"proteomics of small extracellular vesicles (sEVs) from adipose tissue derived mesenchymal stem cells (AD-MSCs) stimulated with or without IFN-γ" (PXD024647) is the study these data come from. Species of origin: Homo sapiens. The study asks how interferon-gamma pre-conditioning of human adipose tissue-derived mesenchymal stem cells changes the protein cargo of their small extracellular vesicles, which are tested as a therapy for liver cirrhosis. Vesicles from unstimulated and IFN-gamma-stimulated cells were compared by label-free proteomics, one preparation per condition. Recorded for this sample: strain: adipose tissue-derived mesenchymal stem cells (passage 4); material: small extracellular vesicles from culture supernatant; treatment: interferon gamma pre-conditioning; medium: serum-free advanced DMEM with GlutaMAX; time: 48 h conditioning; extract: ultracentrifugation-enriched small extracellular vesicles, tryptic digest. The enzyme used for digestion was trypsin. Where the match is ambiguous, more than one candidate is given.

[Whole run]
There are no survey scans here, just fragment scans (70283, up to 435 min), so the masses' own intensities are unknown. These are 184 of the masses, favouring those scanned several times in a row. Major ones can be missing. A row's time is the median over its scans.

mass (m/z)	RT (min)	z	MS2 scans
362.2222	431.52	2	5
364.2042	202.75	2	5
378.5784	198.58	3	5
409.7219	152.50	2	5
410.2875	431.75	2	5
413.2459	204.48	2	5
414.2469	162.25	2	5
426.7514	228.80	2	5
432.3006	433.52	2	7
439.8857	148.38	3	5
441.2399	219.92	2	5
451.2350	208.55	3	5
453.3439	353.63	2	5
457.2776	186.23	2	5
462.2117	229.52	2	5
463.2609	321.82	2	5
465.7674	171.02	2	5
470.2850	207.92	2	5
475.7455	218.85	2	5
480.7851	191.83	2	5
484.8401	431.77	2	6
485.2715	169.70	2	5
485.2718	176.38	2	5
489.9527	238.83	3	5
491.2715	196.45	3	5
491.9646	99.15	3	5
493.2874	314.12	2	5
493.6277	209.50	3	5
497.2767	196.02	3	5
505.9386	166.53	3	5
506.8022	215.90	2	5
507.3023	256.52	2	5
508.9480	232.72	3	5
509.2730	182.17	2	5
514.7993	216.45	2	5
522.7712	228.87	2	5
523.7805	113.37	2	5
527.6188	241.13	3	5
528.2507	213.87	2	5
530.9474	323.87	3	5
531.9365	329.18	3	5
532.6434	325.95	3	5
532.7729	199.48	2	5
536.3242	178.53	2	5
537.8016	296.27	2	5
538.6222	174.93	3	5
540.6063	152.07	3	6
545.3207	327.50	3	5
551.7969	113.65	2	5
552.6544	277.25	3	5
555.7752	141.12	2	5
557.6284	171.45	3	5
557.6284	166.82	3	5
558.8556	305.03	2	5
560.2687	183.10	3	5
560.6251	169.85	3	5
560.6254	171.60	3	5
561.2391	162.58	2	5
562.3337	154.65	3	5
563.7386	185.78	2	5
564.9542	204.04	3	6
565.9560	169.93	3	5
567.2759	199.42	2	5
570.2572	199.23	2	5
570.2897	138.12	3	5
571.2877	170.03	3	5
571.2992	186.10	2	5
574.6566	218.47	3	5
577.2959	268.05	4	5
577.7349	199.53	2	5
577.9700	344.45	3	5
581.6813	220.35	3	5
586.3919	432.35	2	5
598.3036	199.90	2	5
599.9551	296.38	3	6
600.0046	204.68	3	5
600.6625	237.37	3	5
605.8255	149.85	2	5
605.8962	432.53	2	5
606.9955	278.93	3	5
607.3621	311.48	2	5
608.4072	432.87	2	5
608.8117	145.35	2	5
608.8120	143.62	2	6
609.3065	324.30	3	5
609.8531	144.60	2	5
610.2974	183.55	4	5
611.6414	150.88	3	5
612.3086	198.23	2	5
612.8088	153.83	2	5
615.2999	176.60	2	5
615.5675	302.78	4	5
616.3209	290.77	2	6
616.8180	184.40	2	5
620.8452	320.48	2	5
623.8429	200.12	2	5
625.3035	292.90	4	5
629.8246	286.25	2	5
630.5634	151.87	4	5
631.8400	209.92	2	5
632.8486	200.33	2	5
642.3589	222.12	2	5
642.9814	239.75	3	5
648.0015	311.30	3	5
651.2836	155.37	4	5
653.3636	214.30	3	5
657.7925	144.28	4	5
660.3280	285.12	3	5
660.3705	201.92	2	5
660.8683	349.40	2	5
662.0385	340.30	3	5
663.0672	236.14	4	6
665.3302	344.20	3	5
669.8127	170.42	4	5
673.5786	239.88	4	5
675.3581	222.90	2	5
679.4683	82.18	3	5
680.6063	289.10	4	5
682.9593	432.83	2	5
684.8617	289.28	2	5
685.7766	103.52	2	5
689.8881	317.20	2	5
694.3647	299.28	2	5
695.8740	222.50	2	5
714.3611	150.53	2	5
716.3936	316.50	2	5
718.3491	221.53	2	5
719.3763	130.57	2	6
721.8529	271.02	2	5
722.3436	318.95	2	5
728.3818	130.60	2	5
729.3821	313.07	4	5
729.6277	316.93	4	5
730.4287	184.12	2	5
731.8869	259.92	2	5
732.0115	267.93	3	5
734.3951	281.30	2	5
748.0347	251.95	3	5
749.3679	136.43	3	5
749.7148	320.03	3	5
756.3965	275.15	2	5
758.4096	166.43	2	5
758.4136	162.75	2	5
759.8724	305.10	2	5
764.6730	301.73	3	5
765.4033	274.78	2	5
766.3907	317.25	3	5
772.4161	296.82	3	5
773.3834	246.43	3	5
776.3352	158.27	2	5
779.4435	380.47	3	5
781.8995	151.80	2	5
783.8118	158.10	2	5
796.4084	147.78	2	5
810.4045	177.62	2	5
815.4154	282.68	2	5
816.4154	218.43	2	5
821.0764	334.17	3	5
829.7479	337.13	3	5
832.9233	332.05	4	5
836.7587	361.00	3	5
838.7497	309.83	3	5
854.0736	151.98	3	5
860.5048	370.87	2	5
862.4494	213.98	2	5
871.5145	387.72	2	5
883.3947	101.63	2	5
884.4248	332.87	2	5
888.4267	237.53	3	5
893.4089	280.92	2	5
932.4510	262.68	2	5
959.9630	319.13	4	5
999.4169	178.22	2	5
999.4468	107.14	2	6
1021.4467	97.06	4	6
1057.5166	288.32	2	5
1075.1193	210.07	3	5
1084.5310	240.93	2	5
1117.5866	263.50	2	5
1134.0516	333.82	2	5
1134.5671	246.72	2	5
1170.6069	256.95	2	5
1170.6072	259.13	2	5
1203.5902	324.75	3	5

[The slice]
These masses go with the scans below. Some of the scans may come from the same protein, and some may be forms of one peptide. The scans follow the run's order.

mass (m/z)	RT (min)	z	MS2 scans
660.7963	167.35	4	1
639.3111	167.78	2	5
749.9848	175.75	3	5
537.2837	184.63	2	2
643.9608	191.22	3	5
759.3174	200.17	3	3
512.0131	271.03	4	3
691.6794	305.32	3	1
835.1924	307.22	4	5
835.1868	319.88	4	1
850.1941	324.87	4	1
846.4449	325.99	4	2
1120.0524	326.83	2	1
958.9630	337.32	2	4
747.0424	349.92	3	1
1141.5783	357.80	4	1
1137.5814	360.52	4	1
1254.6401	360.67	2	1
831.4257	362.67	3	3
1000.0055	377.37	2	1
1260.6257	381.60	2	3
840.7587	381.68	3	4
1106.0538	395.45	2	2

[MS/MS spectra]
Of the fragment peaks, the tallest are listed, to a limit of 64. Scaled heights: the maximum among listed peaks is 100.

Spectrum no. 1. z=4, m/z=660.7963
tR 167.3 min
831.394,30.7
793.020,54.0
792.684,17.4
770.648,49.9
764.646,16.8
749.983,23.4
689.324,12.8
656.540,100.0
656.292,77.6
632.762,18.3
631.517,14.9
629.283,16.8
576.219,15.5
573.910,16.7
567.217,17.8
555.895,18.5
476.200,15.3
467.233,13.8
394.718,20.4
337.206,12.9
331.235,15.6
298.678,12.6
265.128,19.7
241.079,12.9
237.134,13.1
Peak identities: y3 +LAK (331.235) | y6²⁺ +RAD (337.206) | y7²⁺ +D (394.718) | y15²⁺ (831.394) | y19³⁺ (749.983) | y20³⁺ +K (792.684) | b2 +[+27.9949]-VH (265.128) | b9²⁺ (576.219) | b10²⁺ +L (632.762) | b19³⁺ (770.648) | b9-H2O²⁺ (567.217) | a2 (237.134) | p-H2O⁴⁺ (656.292) | p-NH3⁴⁺ (656.540)
Best hit: [+27.9949]-VHKEC[+57.0215]C[+57.0215]HGDLLEC[+57.0215]ADDRADLAK (30%); or other (70%)
Protein: Albumin (ALB, P02769, Bos taurus), a common contaminant, if the peptide is right

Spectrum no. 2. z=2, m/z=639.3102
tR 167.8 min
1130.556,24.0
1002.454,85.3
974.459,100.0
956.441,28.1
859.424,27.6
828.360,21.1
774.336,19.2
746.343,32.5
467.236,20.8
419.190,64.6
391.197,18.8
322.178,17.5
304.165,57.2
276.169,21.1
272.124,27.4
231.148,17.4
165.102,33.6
Peak identities: y6 (746.343) | y7 +L (859.424) | y8 +D (974.459) | y9 +K[+27.9949] (1130.556) | b2 +FK[+27.9949] (304.165) | b3 +D (419.190) | y8-H2O (956.441) | a2 (276.169) | a3 (391.197) | int(K[+27.9949]D) (272.124)
Best hit: FK[+27.9949]DLGEEHFK (20%); or [+27.9949]-FKDLGEEHFK (20%); or other (60%)
The peaks do not settle the modification site.
Protein: Albumin (ALB, P02769, Bos taurus), a common contaminant, if the peptide is right

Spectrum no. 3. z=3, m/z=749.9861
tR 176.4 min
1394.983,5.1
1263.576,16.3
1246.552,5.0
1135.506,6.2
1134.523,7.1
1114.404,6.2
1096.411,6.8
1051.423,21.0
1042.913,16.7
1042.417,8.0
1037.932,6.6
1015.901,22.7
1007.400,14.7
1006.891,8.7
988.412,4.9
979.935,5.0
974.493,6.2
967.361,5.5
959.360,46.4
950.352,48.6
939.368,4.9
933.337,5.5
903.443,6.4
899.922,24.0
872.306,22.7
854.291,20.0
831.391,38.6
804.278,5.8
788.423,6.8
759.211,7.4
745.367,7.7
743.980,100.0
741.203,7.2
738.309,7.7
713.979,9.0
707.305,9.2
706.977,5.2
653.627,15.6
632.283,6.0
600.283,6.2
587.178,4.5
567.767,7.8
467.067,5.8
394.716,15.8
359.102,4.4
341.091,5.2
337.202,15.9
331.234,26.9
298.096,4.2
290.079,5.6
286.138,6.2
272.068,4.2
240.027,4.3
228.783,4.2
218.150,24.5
Peak identities: y2 +AK (218.150) | y3 +L (331.234) | y6²⁺ +RAD (337.202) | y7 +D (788.423) | y7²⁺ (394.716) | y8 +D (903.443) | y9 +A (974.493) | y10 +C[+57.0215] (1134.523) | y10²⁺ (567.767) | y11 +E (1263.576) | y11²⁺ (632.283) | y13²⁺ +LL (745.367) | y15²⁺ +GD (831.391) | y16²⁺ +H (899.922) | y16³⁺ (600.283) | y17²⁺ +C[+57.0215] (979.935) | y17³⁺ (653.627) | b2 +EC[+57.0215] (290.079) | b4 +C[+57.0215]H (587.178) | b6 +GD (759.211) | b7 +L (872.306) | b16²⁺ (959.360) | b17²⁺ +L (1015.901) | b18²⁺ +A (1051.423) | y11-NH3 (1246.552) | b2-H2O (272.068) | b6-H2O (741.203) | b7-H2O (854.291) | b8-H2O (967.361) | b9-H2O (1096.411) | b16-H2O²⁺ (950.352) | b17-H2O²⁺ (1006.891) | b17-NH3²⁺ (1007.400) | b18-H2O²⁺ (1042.417) | b18-NH3²⁺ (1042.913) | p-H2O³⁺ (743.980) | int(GDL) (286.138) | int(C[+57.0215]H) (298.096)
Best hit: EC[+57.0215]C[+57.0215]HGDLLEC[+57.0215]ADDRADLAK (99%)
Protein: Albumin (ALB, P02769, Bos taurus), a common contaminant

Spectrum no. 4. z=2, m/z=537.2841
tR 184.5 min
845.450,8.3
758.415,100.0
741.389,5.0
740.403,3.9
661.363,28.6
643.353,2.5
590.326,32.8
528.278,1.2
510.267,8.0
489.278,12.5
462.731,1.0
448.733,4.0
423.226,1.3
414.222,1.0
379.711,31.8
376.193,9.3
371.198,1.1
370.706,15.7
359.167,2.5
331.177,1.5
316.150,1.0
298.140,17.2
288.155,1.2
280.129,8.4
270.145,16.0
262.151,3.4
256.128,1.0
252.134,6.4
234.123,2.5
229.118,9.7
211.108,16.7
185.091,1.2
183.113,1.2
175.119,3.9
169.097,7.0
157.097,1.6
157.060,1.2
Peak identities: y1 +R (175.119) | y2 +S (262.151) | y3 +N (376.193) | y4 +L (489.278) | y5 +T (590.326) | y6 +A (661.363) | y7 +P (758.415) | y7²⁺ (379.711) | y8 +S (845.450) | y8²⁺ (423.226) | b2 +[+27.9949]-LS (229.118) | b3 +S (316.150) | y3-NH3 (359.167) | y6-H2O (643.353) | y7-H2O (740.403) | y7-NH3 (741.389) | y7-H2O²⁺ (370.706) | y7-NH3²⁺ (371.198) | y8-H2O²⁺ (414.222) | b2-H2O (211.108) | b3-H2O (298.140) | a3 (288.155) | p-H2O²⁺ (528.278) | int(SP-CO) (157.097) | int(PA) (169.097) | int(SP) (185.091) | int(PAT-H2O) (252.134) | int(SPA) (256.128) | int(PAT) (270.145)
Best hit: [+27.9949]-LSSPATLNSR (80%); or LS[+27.9949]SPATLNSR (5%)
The peaks do not settle the modification site.
Protein: Trypsin (P00761, Sus scrofa), a common contaminant

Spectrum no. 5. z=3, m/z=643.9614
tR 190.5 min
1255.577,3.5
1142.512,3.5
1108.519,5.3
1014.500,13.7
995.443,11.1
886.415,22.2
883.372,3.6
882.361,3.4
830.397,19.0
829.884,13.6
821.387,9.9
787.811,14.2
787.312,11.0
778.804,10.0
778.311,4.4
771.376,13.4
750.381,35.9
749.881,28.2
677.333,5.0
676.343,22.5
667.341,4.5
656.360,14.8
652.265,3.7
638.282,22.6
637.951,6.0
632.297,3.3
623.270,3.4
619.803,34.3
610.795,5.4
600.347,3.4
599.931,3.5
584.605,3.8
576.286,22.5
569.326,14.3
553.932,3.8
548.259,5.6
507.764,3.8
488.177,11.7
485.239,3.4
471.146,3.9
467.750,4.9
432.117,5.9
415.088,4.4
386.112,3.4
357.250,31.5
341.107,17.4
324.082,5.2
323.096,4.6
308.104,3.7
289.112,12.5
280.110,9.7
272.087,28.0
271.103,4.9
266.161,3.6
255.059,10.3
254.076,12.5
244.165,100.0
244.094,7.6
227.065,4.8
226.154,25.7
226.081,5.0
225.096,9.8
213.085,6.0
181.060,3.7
Peak identities: y2 +PK (244.165) | y3 +L (357.250) | y5 +PD (569.326) | y6 +S (656.360) | y7 +D (771.376) | y8 +D (886.415) | y9 +K (1014.500) | y9²⁺ (507.764) | y10²⁺ +H (576.286) | y11²⁺ +S (619.803) | y12²⁺ +L (676.343) | y13²⁺ +F (749.881) | y14²⁺ +C[+57.0215] (829.884) | b2 +[+27.9949]-NE (272.087) | b3 +C[+57.0215] (432.117) | b13²⁺ (787.312) | y2-H2O (226.154) | y11-H2O²⁺ (610.795) | y12-H2O²⁺ (667.341) | y14-NH3²⁺ (821.387) | b2-H2O (254.076) | b2-NH3 (255.059) | b3-NH3 (415.088) | b13-H2O²⁺ (778.311) | b13-NH3²⁺ (778.804) | b15-H2O²⁺ (883.372) | a2 (244.094) | p-H2O³⁺ (637.951) | p-NH3³⁺ (638.282) | int(PD) (213.085) | int(SH) (225.096) | int(HK) (266.161) | int(C[+57.0215]F-CO) (280.110) | int(C[+57.0215]F) (308.104) | y13²⁺ 13C (750.381) | b13²⁺ 13C (787.811)
Best hit: [+27.9949]-NEC[+57.0215]FLSHKDDSPDLPK (80%); or other (20%)
Protein: Albumin (ALB, P02769, Bos taurus), a common contaminant, if the peptide is right

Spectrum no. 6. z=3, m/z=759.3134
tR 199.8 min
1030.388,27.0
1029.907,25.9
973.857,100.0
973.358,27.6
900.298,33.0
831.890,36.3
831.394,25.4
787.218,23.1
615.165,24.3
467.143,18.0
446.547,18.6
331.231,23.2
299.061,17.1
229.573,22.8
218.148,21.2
Peak identities: y2 +AK (218.148) | y3 +L (331.231) | y15²⁺ (831.394) | b4 (615.165) | b6 +GD (787.218) | b7 +L (900.298) | b16²⁺ (973.358) | b17²⁺ +L (1029.907) | y15²⁺ 13C (831.890)
Best hit: [+27.9949]-EC[+57.0215]C[+57.0215]HGDLLEC[+57.0215]ADDRADLAK (40%); or other (60%)
Protein: Albumin (ALB, P02769, Bos taurus), a common contaminant, if the peptide is right

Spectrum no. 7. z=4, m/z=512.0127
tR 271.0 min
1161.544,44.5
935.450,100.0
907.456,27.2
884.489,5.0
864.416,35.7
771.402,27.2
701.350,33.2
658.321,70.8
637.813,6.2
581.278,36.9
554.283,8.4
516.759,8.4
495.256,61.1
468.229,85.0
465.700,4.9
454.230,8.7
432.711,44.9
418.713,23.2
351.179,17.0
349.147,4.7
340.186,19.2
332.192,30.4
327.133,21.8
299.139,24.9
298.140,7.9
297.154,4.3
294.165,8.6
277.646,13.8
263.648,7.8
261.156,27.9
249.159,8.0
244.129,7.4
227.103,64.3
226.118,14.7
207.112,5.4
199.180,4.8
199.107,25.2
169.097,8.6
Peak identities: y2 +NK (261.156) | y3 +A (332.192) | y4 +Y (495.256) | y5 +Y (658.321) | y6 +L (771.402) | y7 +L (884.489) | b2 +RH (294.165) | b4 +PY (554.283) | b4²⁺ (277.646) | b5 +F (701.350) | b5²⁺ (351.179) | b6 +Y (864.416) | b6²⁺ (432.711) | b7 +A (935.450) | b7²⁺ (468.229) | b8²⁺ +P (516.759) | b9 +E (1161.544) | b9²⁺ (581.278) | b10²⁺ +L (637.813) | y2-NH3 (244.129) | a7 (907.456) | int(AP) (169.097) | int(PE-CO) (199.107) | int(PE) (227.103) | int(APE) (298.140) | int(YY-CO) (299.139) | int(YY) (327.133) | int(PEL) (340.186)
Best hit: RHPYFYAPELLYYANK (99%)
Protein: Albumin (ALB, P02769, Bos taurus), a common contaminant

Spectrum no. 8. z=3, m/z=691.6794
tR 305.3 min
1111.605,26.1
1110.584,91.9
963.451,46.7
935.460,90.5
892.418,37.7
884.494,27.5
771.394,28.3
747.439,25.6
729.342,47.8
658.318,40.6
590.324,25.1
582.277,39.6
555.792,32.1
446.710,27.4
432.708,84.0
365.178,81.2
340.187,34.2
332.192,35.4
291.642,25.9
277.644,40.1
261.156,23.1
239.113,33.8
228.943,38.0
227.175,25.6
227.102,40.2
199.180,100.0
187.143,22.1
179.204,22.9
Relative to scan 7, this peptide measures about 27.99 Da heavier. The peaks in common include that scan's y2, y3, y5, y6 and y7. Shifted by that mass, divided by the ion's charge: that scan's b4 to 582.277, b4²⁺ to 291.642, b5 to 729.342, b5²⁺ to 365.178, b6 to 892.418.
Peak identities: y2 +NK (261.156) | y3 +A (332.192) | y5 +YY (658.318) | y6 +L (771.394) | y7 +L (884.494) | y9 +PE (1110.584) | y9²⁺ (555.792) | b4 (582.277) | b4²⁺ (291.642) | b5 +F (729.342) | b5²⁺ (365.178) | b6 +Y (892.418) | b6²⁺ (446.710) | b7 +A (963.451) | int(LL-CO) (199.180) | int(PE) (227.102) | int(LL) (227.175) | int(PEL) (340.187)
Best hit: [+27.9949]-RHPYFYAPELLYYANK (85%); or other (15%)
Protein: Albumin (ALB, P02769, Bos taurus), a common contaminant

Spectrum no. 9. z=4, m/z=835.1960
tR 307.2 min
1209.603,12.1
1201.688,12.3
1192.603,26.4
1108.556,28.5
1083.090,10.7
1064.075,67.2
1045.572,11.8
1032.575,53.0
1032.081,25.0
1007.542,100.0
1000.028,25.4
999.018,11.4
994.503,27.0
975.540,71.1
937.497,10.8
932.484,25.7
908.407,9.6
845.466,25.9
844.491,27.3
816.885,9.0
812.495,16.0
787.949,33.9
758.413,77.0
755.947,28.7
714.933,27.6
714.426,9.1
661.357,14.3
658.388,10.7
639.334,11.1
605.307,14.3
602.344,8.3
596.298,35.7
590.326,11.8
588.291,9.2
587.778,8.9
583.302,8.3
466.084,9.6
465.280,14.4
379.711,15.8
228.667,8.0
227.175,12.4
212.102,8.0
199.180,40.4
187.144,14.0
Peak identities: -
Best hit: no confident match

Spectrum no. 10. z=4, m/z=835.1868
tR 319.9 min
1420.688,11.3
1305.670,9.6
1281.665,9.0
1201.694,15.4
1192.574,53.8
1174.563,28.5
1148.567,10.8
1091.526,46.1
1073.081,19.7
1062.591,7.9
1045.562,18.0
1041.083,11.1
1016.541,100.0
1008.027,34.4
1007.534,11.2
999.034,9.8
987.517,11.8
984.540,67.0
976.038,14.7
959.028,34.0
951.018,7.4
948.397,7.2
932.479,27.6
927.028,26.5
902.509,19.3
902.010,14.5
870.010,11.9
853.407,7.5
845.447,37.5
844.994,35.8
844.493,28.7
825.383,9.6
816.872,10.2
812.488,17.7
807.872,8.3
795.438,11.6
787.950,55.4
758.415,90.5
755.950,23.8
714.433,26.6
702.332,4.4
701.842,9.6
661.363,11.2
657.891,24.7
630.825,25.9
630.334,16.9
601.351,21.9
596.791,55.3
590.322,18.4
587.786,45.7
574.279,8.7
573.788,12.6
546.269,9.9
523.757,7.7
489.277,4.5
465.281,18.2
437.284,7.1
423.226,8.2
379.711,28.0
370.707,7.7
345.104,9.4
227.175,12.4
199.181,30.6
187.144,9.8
Peak identities: y4 (489.277) | y5 +T (590.322) | y6 +A (661.363) | y7 +P (758.415) | y7²⁺ (379.711) | y8 +S (845.447) | y8²⁺ (423.226) | y9 +S (932.479) | y10 +L (1045.562) | y17²⁺ (951.018) | b2 +II (227.175) | b4 +TH (465.281) | y7-H2O²⁺ (370.707) | b10-NH3 (1091.526) | b10-NH3²⁺ (546.269) | b11-NH3 (1192.574) | b11-NH3²⁺ (596.791) | b13-NH3 (1420.688) | b15-NH3²⁺ (825.383) | b23-H2O²⁺ (1281.665) | a2 (199.181) | a4 (437.284) | int(DND) (345.104)
Best hit: IITHPNFNGNTLDNDIMLIK[+27.9949]LSSPATLNSR (35%); or other (65%)
Protein: Trypsin (P00761, Sus scrofa), a common contaminant, if the peptide is right

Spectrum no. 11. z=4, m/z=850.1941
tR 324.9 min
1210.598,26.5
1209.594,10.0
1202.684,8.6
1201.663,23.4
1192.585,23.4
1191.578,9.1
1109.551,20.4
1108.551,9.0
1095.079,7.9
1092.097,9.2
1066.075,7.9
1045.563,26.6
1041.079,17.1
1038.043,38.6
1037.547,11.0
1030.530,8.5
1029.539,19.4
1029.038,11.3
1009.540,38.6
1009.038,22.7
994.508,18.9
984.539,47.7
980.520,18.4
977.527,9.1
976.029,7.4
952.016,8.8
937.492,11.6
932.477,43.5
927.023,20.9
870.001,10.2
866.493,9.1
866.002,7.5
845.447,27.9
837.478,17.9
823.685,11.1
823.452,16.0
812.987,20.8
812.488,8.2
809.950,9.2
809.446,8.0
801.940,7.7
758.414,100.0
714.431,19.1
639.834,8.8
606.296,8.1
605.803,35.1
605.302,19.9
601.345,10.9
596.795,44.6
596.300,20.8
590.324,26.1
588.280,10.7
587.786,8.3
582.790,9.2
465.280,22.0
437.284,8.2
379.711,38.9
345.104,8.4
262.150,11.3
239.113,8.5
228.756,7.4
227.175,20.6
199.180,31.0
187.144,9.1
Peak identities: y2 +SR (262.150) | y5 +TLN (590.324) | y7 +PA (758.414) | y7²⁺ (379.711) | y8 +S (845.447) | y9 +S (932.477) | y10 +L (1045.563) | y14²⁺ (809.950) | y15²⁺ +I (866.493) | y19²⁺ (1095.079) | b2 +II (227.175) | b4 +TH (465.280) | b7 +PNF (823.452) | b8 +N (937.492) | b9 +G (994.508) | b10 +N (1108.551) | b11 +T (1209.594) | b11²⁺ (605.302) | y18-H2O²⁺ (1029.539) | b11-H2O (1191.578) | b11-NH3 (1192.585) | b11-H2O²⁺ (596.300) | b11-NH3²⁺ (596.795) | a2 (199.180) | a4 (437.284) | int(TH) (239.113) | int(DND) (345.104)
Best hit: IITHPNFNGNTLDNDIM[+15.9949]LIK[+72.0211]LSSPATLNSR (70%); or other (30%)
Protein: Trypsin (P00761, Sus scrofa), a common contaminant, if the peptide is right

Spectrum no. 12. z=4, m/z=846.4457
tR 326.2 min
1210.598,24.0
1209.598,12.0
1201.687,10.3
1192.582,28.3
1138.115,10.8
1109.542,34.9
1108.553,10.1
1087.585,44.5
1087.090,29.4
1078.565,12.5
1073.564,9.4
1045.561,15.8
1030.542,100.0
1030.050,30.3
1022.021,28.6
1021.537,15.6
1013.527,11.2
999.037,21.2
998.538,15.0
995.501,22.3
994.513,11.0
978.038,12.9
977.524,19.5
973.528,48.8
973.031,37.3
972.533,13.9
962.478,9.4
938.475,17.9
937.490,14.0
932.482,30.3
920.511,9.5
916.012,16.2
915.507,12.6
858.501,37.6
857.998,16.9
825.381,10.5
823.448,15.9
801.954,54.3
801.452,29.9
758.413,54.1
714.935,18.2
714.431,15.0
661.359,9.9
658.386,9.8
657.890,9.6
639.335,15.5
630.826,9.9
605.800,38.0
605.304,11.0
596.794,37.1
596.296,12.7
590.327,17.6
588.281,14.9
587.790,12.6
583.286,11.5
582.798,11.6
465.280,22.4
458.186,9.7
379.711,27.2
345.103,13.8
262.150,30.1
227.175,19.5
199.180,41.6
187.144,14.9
Peak identities: y2 +SR (262.150) | y5 +TLN (590.327) | y6 +A (661.359) | y7 +P (758.413) | y7²⁺ (379.711) | y9 +SS (932.482) | y10 +L (1045.561) | y17²⁺ (973.528) | y19²⁺ +LD (1087.585) | y20²⁺ +T (1138.115) | b2 +II (227.175) | b4 +TH (465.280) | b7 +PNF (823.448) | b8 +N (937.490) | b9 +G (994.513) | b10 +N (1108.553) | b11 +T (1209.598) | b11²⁺ (605.304) | y18-H2O²⁺ (1022.021) | y19-H2O²⁺ (1078.565) | b11-NH3 (1192.582) | b11-H2O²⁺ (596.296) | b11-NH3²⁺ (596.794) | a2 (199.180)
Best hit: IITHPNFNGNTLDND[+57.0215]IM[+15.9949]LIKLSSPATLNSR (25%); or IITHPNFNGNTLDNDIM[+15.9949]LIK[+57.0215]LSSPATLNSR (5%); or other (70%)
The peaks do not settle the modification site.
Protein: Trypsin (P00761, Sus scrofa), a common contaminant, if the peptide is right

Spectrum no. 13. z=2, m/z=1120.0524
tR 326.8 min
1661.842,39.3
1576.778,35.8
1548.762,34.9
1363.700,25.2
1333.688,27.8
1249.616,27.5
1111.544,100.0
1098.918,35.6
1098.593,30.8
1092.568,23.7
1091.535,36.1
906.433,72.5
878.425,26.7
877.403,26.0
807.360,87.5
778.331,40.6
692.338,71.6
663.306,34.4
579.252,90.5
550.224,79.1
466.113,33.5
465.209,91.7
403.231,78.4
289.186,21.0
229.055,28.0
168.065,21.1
Peak identities: y3 +AAK (289.186) | y4 +N (403.231) | y10 (1091.535) | y12 +LE (1333.688) | b4 (465.209) | b5 +N (579.252) | b6 +I (692.338) | b7 +D (807.360) | b8 +V (906.433) | p-NH3²⁺ (1111.544)
Best hit: [+27.9949]-LGEHNIDVLEGNEQFINAAK (40%); or other (60%)
Protein: Trypsin (P00761, Sus scrofa), a common contaminant, if the peptide is right

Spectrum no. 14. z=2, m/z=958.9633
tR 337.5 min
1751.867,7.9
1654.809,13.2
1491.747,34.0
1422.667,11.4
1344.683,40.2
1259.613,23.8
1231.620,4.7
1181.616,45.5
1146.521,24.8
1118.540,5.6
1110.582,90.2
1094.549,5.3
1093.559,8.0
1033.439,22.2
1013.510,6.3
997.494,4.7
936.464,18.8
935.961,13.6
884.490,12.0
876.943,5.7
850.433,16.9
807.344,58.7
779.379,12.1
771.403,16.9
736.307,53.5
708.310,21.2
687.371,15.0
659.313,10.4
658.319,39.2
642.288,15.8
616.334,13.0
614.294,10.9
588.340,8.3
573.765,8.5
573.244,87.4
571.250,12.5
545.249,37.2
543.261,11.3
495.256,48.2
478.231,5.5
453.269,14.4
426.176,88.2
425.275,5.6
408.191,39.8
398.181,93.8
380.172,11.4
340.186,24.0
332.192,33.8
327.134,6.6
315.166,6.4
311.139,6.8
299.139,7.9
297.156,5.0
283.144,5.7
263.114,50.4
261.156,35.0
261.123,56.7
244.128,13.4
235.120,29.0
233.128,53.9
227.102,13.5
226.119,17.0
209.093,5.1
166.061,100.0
Relative to scan 8, this peptide measures about 156.10 Da lighter. The peaks in common include that scan's y2, y3, y5, y6, y7 and y9. Shifted by that mass: that scan's b4 to 426.176 (b3 here), b5 to 573.244 (b4 here), b6 to 736.307 (b5 here), b7 to 807.344 (b6 here).
Peak identities: y2 +NK (261.156) | y3 +A (332.192) | y4 +Y (495.256) | y5 +Y (658.319) | y6 +L (771.403) | y7 +L (884.490) | y9 +PE (1110.582) | y10 +A (1181.616) | y11 +Y (1344.683) | y12 +F (1491.747) | y13 +Y (1654.809) | y14 +P (1751.867) | b1 +[+27.9949]-H (166.061) | b2 +P (263.114) | b3 +Y (426.176) | b4 +F (573.244) | b5 +Y (736.307) | b6 +A (807.344) | b8 +PE (1033.439) | b9 +L (1146.521) | b9²⁺ (573.765) | b10 +L (1259.613) | b11 +Y (1422.667) | y2-NH3 (244.128) | y3-NH3 (315.166) | y4-NH3 (478.231) | y9-NH3 (1093.559) | a2 (235.120) | a3 (398.181) | a4 (545.249) | a5 (708.310) | a10 (1231.620) | int(PE-H2O) (209.093) | int(PE) (227.102) | int(PY-CO) (233.128) | int(PY) (261.123) | int(YF-CO) (283.144) | int(YY-CO) (299.139) | int(YF) (311.139) | int(YY) (327.134) | int(PEL) (340.186) | int(PYF) (408.191) | int(PELL) (453.269) | int(PYFY) (571.250) | int(PELLY) (616.334) | int(PYFYA) (642.288)
Best hit: [+27.9949]-HPYFYAPELLYYANK (75%); or other (25%)
Protein: Albumin (ALB, P02769, Bos taurus), a common contaminant, if the peptide is right

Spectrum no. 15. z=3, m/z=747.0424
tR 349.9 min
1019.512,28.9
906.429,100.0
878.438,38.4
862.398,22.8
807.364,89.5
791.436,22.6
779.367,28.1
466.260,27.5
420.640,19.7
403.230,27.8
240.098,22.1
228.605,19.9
Peak identities: y4 (403.230) | y7 +QFI (791.436) | b7 (807.364) | b8 +V (906.429) | b9 +L (1019.512) | b15²⁺ (862.398) | a7 (779.367) | a8 (878.438)
Best hit: [+27.9949]-LGEHNIDVLEGNEQFINAAK (30%); or other (70%)
Protein: Trypsin (P00761, Sus scrofa), a common contaminant, if the peptide is right

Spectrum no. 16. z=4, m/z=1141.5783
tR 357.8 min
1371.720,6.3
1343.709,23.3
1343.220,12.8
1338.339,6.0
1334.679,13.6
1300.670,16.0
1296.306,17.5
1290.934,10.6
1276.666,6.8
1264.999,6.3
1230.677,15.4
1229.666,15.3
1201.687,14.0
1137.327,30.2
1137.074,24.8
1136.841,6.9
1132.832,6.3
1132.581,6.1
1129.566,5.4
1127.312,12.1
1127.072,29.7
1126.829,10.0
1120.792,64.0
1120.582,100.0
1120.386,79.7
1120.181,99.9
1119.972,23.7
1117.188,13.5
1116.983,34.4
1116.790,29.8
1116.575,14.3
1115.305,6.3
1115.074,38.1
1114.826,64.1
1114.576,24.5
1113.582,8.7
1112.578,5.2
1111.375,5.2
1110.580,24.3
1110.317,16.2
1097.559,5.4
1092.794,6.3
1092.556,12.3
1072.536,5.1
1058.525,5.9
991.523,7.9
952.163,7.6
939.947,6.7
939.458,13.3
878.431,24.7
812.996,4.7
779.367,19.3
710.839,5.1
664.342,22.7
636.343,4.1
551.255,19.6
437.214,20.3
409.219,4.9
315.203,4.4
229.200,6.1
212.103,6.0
Peak identities: -
Best hit: no reliable match

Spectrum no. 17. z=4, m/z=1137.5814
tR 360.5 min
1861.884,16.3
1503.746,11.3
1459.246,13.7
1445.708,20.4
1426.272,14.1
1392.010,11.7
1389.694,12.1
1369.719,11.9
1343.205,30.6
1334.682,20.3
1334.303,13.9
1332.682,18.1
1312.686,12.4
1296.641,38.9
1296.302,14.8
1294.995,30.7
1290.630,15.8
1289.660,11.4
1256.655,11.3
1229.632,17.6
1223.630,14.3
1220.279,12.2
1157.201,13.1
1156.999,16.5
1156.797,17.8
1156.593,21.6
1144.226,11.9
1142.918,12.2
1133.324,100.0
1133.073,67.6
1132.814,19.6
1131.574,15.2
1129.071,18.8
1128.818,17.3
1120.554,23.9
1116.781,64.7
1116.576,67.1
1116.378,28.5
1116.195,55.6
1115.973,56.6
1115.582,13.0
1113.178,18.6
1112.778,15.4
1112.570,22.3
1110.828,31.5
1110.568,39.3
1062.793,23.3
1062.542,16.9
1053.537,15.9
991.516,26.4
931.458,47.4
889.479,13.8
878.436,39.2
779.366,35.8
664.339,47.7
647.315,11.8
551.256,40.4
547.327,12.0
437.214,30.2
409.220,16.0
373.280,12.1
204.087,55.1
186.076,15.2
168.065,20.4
Peak identities: -
Best hit: no confident match

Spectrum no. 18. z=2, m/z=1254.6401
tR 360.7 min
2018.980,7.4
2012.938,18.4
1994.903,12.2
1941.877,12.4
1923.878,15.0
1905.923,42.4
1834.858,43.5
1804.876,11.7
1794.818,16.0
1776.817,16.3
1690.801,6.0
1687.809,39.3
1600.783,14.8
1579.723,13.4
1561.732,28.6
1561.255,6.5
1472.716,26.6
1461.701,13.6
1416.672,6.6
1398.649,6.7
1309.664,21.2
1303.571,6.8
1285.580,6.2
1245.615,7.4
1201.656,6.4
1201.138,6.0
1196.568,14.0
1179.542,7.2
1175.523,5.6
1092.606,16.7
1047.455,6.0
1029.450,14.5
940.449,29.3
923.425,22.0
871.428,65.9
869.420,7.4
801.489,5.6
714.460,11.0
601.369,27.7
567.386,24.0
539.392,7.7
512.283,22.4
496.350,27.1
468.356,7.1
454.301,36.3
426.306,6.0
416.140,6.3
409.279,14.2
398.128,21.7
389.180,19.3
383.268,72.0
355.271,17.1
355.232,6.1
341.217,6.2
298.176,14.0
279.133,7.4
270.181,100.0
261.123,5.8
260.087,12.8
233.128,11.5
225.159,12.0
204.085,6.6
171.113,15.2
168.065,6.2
Peak identities: y4 (512.283) | y8 (1047.455) | y9 +Q (1175.523) | y10 +Q (1303.571) | y11 +L (1416.672) | y12 +Y (1579.723) | y14 +SQ (1794.818) | y15 +F (1941.877) | y16 +A (2012.938) | b2 +GL (171.113) | b3 +V (270.181) | b4 +L (383.268) | b5 +I (496.350) | b6 +A (567.386) | b7 +F (714.460) | b8 +S (801.489) | b10 +QY (1092.606) | y7-H2O (869.420) | y8-H2O (1029.450) | y10-H2O (1285.580) | y11-H2O (1398.649) | y12-H2O (1561.732) | y14-H2O (1776.817) | y15-H2O (1923.878) | y16-H2O (1994.903) | a4 (355.271) | a5 (468.356) | a6 (539.392) | p-H2O²⁺ (1245.615) | int(P[+15.9949]F-CO) (233.128) | int(P[+15.9949]F) (261.123)
Best hit: GLVLIAFSQYLQQC[+57.0215]P[+15.9949]FDEHVK (70%); or other (30%)
Protein: Albumin (ALB, P02769, Bos taurus), a common contaminant, if the peptide is right

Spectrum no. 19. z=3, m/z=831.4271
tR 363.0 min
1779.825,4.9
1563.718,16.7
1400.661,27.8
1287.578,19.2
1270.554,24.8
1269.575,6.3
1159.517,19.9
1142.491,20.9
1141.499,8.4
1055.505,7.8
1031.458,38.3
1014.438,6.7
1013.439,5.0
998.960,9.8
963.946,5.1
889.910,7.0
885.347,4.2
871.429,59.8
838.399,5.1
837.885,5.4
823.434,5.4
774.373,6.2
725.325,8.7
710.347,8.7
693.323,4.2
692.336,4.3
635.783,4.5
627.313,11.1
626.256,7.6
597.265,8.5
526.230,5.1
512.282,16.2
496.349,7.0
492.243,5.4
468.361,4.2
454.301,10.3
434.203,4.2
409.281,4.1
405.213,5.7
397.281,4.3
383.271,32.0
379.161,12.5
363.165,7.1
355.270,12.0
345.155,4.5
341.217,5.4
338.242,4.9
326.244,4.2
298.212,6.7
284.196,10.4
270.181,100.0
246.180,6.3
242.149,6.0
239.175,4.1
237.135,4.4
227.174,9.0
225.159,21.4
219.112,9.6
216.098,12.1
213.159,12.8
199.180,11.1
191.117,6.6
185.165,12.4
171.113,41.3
Peak identities: y2 +VK (246.180) | y4 +EH (512.282) | y5 +D (627.313) | y6 +F (774.373) | y7 +P (871.429) | y8 +C[+57.0215] (1031.458) | y9 +Q (1159.517) | y10 +Q (1287.578) | y11 +L (1400.661) | y12 +Y (1563.718) | y14²⁺ +SQ (889.910) | y16²⁺ +AF (998.960) | y17²⁺ +I (1055.505) | b2 +GL (171.113) | b3 +V (270.181) | b5 +LI (496.349) | y8-NH3 (1014.438) | y9-H2O (1141.499) | y9-NH3 (1142.491) | y10-H2O (1269.575) | y10-NH3 (1270.554) | y10-NH3²⁺ (635.783) | y13-NH3²⁺ (837.885) | int(LV-CO) (185.165) | int(AF-CO) (191.117) | int(LI-CO) (199.180) | int(LV) (213.159) | int(SQ) (216.098) | int(AF) (219.112) | int(LI) (227.174) | int(HV) (237.135) | int(LQ) (242.149) | int(LIA) (298.212) | int(LVL) (326.244) | int(FSQ-H2O) (345.155) | int(FSQ) (363.165) | int(SQY) (379.161) | int(VLIA) (397.281) | int(QYL) (405.213) | int(AFSQ) (434.203) | int(SQYL) (492.243) | int(FSQY) (526.230) | int(PFDEH) (626.256) | int(PFDEHV) (725.325)
Best hit: GLVLIAFSQYLQQC[+57.0215]PFDEHVK (99%)
Protein: Albumin (ALB, P02769, Bos taurus), a common contaminant

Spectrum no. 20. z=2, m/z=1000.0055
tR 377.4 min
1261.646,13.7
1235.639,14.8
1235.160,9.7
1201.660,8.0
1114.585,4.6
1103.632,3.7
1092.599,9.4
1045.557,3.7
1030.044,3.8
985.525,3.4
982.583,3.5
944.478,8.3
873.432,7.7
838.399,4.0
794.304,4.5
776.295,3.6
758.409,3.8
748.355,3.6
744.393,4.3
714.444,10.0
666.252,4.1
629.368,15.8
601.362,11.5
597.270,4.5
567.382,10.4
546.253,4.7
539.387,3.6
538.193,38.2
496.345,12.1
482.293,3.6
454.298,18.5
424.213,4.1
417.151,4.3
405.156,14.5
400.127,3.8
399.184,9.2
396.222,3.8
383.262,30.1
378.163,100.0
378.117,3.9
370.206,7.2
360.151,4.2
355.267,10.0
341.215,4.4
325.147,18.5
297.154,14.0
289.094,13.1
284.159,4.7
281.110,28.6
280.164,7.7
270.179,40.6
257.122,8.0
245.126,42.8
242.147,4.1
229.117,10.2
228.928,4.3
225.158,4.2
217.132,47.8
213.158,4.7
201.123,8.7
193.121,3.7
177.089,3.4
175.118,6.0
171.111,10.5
Compared with scan 19, this peptide measures about 493.26 Da lighter. Recurring here: scan 19's b2, b3 and b5. Shifted by that mass: that scan's y6 to 281.110 (y2 here), y7 to 378.163 (y3 here), y8 to 538.193 (y4 here), y9 to 666.252 (y5 here), y10 to 794.304 (y6 here).
Peak identities: y2 +FD (281.110) | y3 +P (378.163) | y4 +C[+57.0215] (538.193) | y5 +Q (666.252) | y6 +Q (794.304) | b2 +GL (171.111) | b3 +V (270.179) | b4 +L (383.262) | b5 +I (496.345) | b6 +A (567.382) | b7 +F (714.444) | b10 +SQY (1092.599) | y3-H2O (360.151) | y6-H2O (776.295) | a4 (355.267) | a6 (539.387) | int(LV) (213.158) | int(PF-CO) (217.132) | int(LQ) (242.147) | int(PF) (245.126) | int(QQ) (257.122) | int(QC[+57.0215]) (289.094) | int(LQQ) (370.206) | int(C[+57.0215]PF) (405.156) | int(QQC[+57.0215]) (417.151)
Best hit: GLVLIAFSQYLQQC[+57.0215]PFD (99%)
Protein: Albumin (ALB, P02769, Bos taurus), a common contaminant

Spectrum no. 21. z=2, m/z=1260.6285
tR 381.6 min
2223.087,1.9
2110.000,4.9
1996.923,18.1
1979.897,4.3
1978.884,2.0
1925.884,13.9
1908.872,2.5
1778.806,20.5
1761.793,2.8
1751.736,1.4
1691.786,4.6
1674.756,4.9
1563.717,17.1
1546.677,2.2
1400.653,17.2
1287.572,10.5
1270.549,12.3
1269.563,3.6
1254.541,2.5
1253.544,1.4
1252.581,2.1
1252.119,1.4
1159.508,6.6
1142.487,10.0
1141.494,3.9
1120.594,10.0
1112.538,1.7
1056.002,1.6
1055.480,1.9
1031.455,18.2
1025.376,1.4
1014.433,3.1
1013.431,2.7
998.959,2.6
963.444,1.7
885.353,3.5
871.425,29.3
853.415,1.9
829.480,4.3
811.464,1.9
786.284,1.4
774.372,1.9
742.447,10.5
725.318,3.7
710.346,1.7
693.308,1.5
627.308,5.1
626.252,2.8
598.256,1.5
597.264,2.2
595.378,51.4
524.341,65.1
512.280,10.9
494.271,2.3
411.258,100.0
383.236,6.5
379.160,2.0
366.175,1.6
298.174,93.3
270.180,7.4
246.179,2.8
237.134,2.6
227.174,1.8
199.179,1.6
Against scan 19, the neutral mass is about 27.98 Da heavier. Shared peaks include scan 19's y6, y7, y8, y9, y10, y11, y12 and y16²⁺. Shifted by that mass: that scan's b5 to 524.341.
Peak identities: y2 +VK (246.179) | y3 +H (383.236) | y4 +E (512.280) | y5 +D (627.308) | y6 +F (774.372) | y7 +P (871.425) | y8 +C[+57.0215] (1031.455) | y9 +Q (1159.508) | y10 +Q (1287.572) | y11 +L (1400.653) | y12 +Y (1563.717) | y13 +Q (1691.786) | y14 +S (1778.806) | y15 +F (1925.884) | y15²⁺ (963.444) | y16 +A (1996.923) | y16²⁺ (998.959) | y17 +I (2110.000) | y18 +L (2223.087) | b3 +[+27.9949]-GLV (298.174) | b4 +L (411.258) | b5 +I (524.341) | b6 +A (595.378) | b7 +F (742.447) | b8 +S (829.480) | b10 +QY (1120.594) | y4-H2O (494.271) | y7-H2O (853.415) | y8-H2O (1013.431) | y8-NH3 (1014.433) | y9-H2O (1141.494) | y9-NH3 (1142.487) | y10-H2O (1269.563) | y10-NH3 (1270.549) | y12-NH3 (1546.677) | y13-NH3 (1674.756) | y14-NH3 (1761.793) | y15-NH3 (1908.872) | y16-H2O (1978.884) | y16-NH3 (1979.897) | b8-H2O (811.464) | a3 (270.180) | p-NH3²⁺ (1252.119) | int(LI-CO) (199.179) | int(LI) (227.174) | int(HV) (237.134) | int(EHV) (366.175) | int(SQY) (379.160) | int(PFDEH) (626.252) | int(PFDEHV) (725.318)
Best hit: [+27.9949]-GLVLIAFSQYLQQC[+57.0215]PFDEHVK (90%)
Protein: Albumin (ALB, P02769, Bos taurus), a common contaminant

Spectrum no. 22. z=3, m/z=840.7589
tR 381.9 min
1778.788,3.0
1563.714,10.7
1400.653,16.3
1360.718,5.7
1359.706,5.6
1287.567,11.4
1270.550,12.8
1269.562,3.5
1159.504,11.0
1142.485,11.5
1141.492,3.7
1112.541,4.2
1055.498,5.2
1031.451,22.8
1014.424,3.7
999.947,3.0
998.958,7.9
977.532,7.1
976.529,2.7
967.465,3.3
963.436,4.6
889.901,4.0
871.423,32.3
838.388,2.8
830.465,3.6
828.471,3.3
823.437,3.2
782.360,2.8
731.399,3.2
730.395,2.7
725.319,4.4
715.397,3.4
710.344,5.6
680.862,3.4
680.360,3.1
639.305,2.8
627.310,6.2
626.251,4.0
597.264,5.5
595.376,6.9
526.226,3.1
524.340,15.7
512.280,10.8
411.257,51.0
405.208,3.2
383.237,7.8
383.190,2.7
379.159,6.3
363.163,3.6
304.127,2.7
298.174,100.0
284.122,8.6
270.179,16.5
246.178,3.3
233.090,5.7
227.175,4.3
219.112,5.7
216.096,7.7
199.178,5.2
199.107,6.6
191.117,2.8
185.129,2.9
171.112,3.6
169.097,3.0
Same neutral mass as scan 21, at another charge and at about the same time. Recurring here: scan 21's y8, y9, y10, y11, y12, y14, y15²⁺ and y16²⁺.
Peak identities: y2 +VK (246.178) | y3 +H (383.237) | y4 +E (512.280) | y5 +D (627.310) | y7 +PF (871.423) | y8 +C[+57.0215] (1031.451) | y9 +Q (1159.504) | y10 +Q (1287.567) | y11 +L (1400.653) | y12 +Y (1563.714) | y12²⁺ (782.360) | y14 +SQ (1778.788) | y14²⁺ (889.901) | y15²⁺ +F (963.436) | y16²⁺ +A (998.958) | y17²⁺ +I (1055.498) | b2 +[+27.9949]-GL (199.107) | b3 +V (298.174) | b4 +L (411.257) | b5 +I (524.340) | b6 +A (595.376) | y8-NH3 (1014.424) | y9-H2O (1141.492) | y9-NH3 (1142.485) | y10-H2O (1269.562) | y10-NH3 (1270.550) | a2 (171.112) | a3 (270.179) | int(IA) (185.129) | int(AF-CO) (191.117) | int(LI-CO) (199.178) | int(SQ) (216.096) | int(AF) (219.112) | int(LI) (227.175) | int(FSQ) (363.163) | int(SQY) (379.159) | int(QYL) (405.208) | int(FSQY) (526.226) | int(PFDEH) (626.251) | int(PFDEHV) (725.319)
Best hit: [+27.9949]-GLVLIAFSQYLQQC[+57.0215]PFDEHVK (90%)
Protein: Albumin (ALB, P02769, Bos taurus), a common contaminant

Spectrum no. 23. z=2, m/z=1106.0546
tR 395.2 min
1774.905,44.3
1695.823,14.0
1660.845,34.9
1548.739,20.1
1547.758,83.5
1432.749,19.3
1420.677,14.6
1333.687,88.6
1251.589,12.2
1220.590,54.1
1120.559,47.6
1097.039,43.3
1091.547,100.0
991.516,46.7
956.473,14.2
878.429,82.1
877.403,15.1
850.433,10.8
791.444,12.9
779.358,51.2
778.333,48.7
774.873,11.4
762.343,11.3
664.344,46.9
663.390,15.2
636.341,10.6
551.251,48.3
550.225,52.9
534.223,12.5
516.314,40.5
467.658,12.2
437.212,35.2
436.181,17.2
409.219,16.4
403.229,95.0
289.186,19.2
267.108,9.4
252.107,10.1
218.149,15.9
Peak identities: y2 +AK (218.149) | y3 +A (289.186) | y4 +N (403.229) | y5 +I (516.314) | y6 +F (663.390) | y7 +Q (791.444) | y10 +GNE (1091.547) | y11 +E (1220.590) | y12 +L (1333.687) | y13 +V (1432.749) | y14 +D (1547.758) | y15 +I (1660.845) | y16 +N (1774.905) | y17²⁺ +H (956.473) | b4 (437.212) | b5 +N (551.251) | b6 +I (664.344) | b7 +D (779.358) | b8 +V (878.429) | b9 +L (991.516) | b10 +E (1120.559) | b13 +GNE (1420.677) | b14 +Q (1548.739) | b14²⁺ (774.873) | b15 +F (1695.823) | b5-NH3 (534.223) | b7-NH3 (762.343) | a4 (409.219) | a6 (636.341) | p-H2O²⁺ (1097.039) | int(HN) (252.107) | int(EH) (267.108)
Best hit: LGEHNIDVLEGNEQFINAAK (99%)
Protein: Trypsin (P00761, Sus scrofa), a common contaminant

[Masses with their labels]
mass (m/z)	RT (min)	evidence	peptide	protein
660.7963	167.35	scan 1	[+27.9949]-VHKEC[+57.0215]C[+57.0215]HGDLLEC[+57.0215]ADDRADLAK (only a guess)	ALB of Bos taurus, a contaminant, if the peptide is right
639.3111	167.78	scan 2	FK[+27.9949]DLGEEHFK (only a guess)	ALB of Bos taurus, a contaminant, if the peptide is right
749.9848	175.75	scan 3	EC[+57.0215]C[+57.0215]HGDLLEC[+57.0215]ADDRADLAK	ALB of Bos taurus, a contaminant
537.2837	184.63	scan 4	[+27.9949]-LSSPATLNSR (site uncertain)	Trypsin (P00761) of Sus scrofa, a contaminant
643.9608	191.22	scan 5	[+27.9949]-NEC[+57.0215]FLSHKDDSPDLPK (uncertain)	ALB of Bos taurus, a contaminant, if the peptide is right
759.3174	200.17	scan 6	[+27.9949]-EC[+57.0215]C[+57.0215]HGDLLEC[+57.0215]ADDRADLAK (only a guess)	ALB of Bos taurus, a contaminant, if the peptide is right
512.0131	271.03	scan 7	RHPYFYAPELLYYANK	ALB of Bos taurus, a contaminant
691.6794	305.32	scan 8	[+27.9949]-RHPYFYAPELLYYANK	ALB of Bos taurus, a contaminant
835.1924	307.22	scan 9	unknown	-
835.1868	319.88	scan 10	IITHPNFNGNTLDNDIMLIK[+27.9949]LSSPATLNSR (only a guess)	Trypsin (P00761) of Sus scrofa, a contaminant, if the peptide is right
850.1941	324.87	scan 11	IITHPNFNGNTLDNDIM[+15.9949]LIK[+72.0211]LSSPATLNSR (uncertain)	Trypsin (P00761) of Sus scrofa, a contaminant, if the peptide is right
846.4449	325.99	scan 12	IITHPNFNGNTLDND[+57.0215]IM[+15.9949]LIKLSSPATLNSR (only a guess)	Trypsin (P00761) of Sus scrofa, a contaminant, if the peptide is right
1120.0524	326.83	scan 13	[+27.9949]-LGEHNIDVLEGNEQFINAAK (only a guess)	Trypsin (P00761) of Sus scrofa, a contaminant, if the peptide is right
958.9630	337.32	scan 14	[+27.9949]-HPYFYAPELLYYANK (uncertain)	ALB of Bos taurus, a contaminant, if the peptide is right
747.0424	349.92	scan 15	[+27.9949]-LGEHNIDVLEGNEQFINAAK (only a guess)	Trypsin (P00761) of Sus scrofa, a contaminant, if the peptide is right
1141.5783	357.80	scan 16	unknown	-
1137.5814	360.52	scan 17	unknown	-
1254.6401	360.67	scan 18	GLVLIAFSQYLQQC[+57.0215]P[+15.9949]FDEHVK (uncertain)	ALB of Bos taurus, a contaminant, if the peptide is right
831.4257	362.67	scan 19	GLVLIAFSQYLQQC[+57.0215]PFDEHVK	ALB of Bos taurus, a contaminant
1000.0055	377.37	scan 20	GLVLIAFSQYLQQC[+57.0215]PFD	ALB of Bos taurus, a contaminant
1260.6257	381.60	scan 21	[+27.9949]-GLVLIAFSQYLQQC[+57.0215]PFDEHVK	ALB of Bos taurus, a contaminant
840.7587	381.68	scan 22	[+27.9949]-GLVLIAFSQYLQQC[+57.0215]PFDEHVK	ALB of Bos taurus, a contaminant
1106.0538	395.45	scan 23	LGEHNIDVLEGNEQFINAAK	Trypsin (P00761) of Sus scrofa, a contaminant

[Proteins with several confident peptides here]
- Scans 3, 7, 8, 19, 20, 21 and 22: 4 peptides of Albumin (ALB, P02769, Bos taurus), a common contaminant. These scans cover residues 45-65, 168-183 and 267-285 of its 607 residues. Scans 1, 2, 5, 6, 14 and 18 may belong here too.
- Scans 4 and 23: 2 peptides of Trypsin (P00761, Sus scrofa), a common contaminant. These scans cover residues 58-77 and 98-107 of its 231 residues. Scans 10, 11, 12, 13 and 15 may belong here too.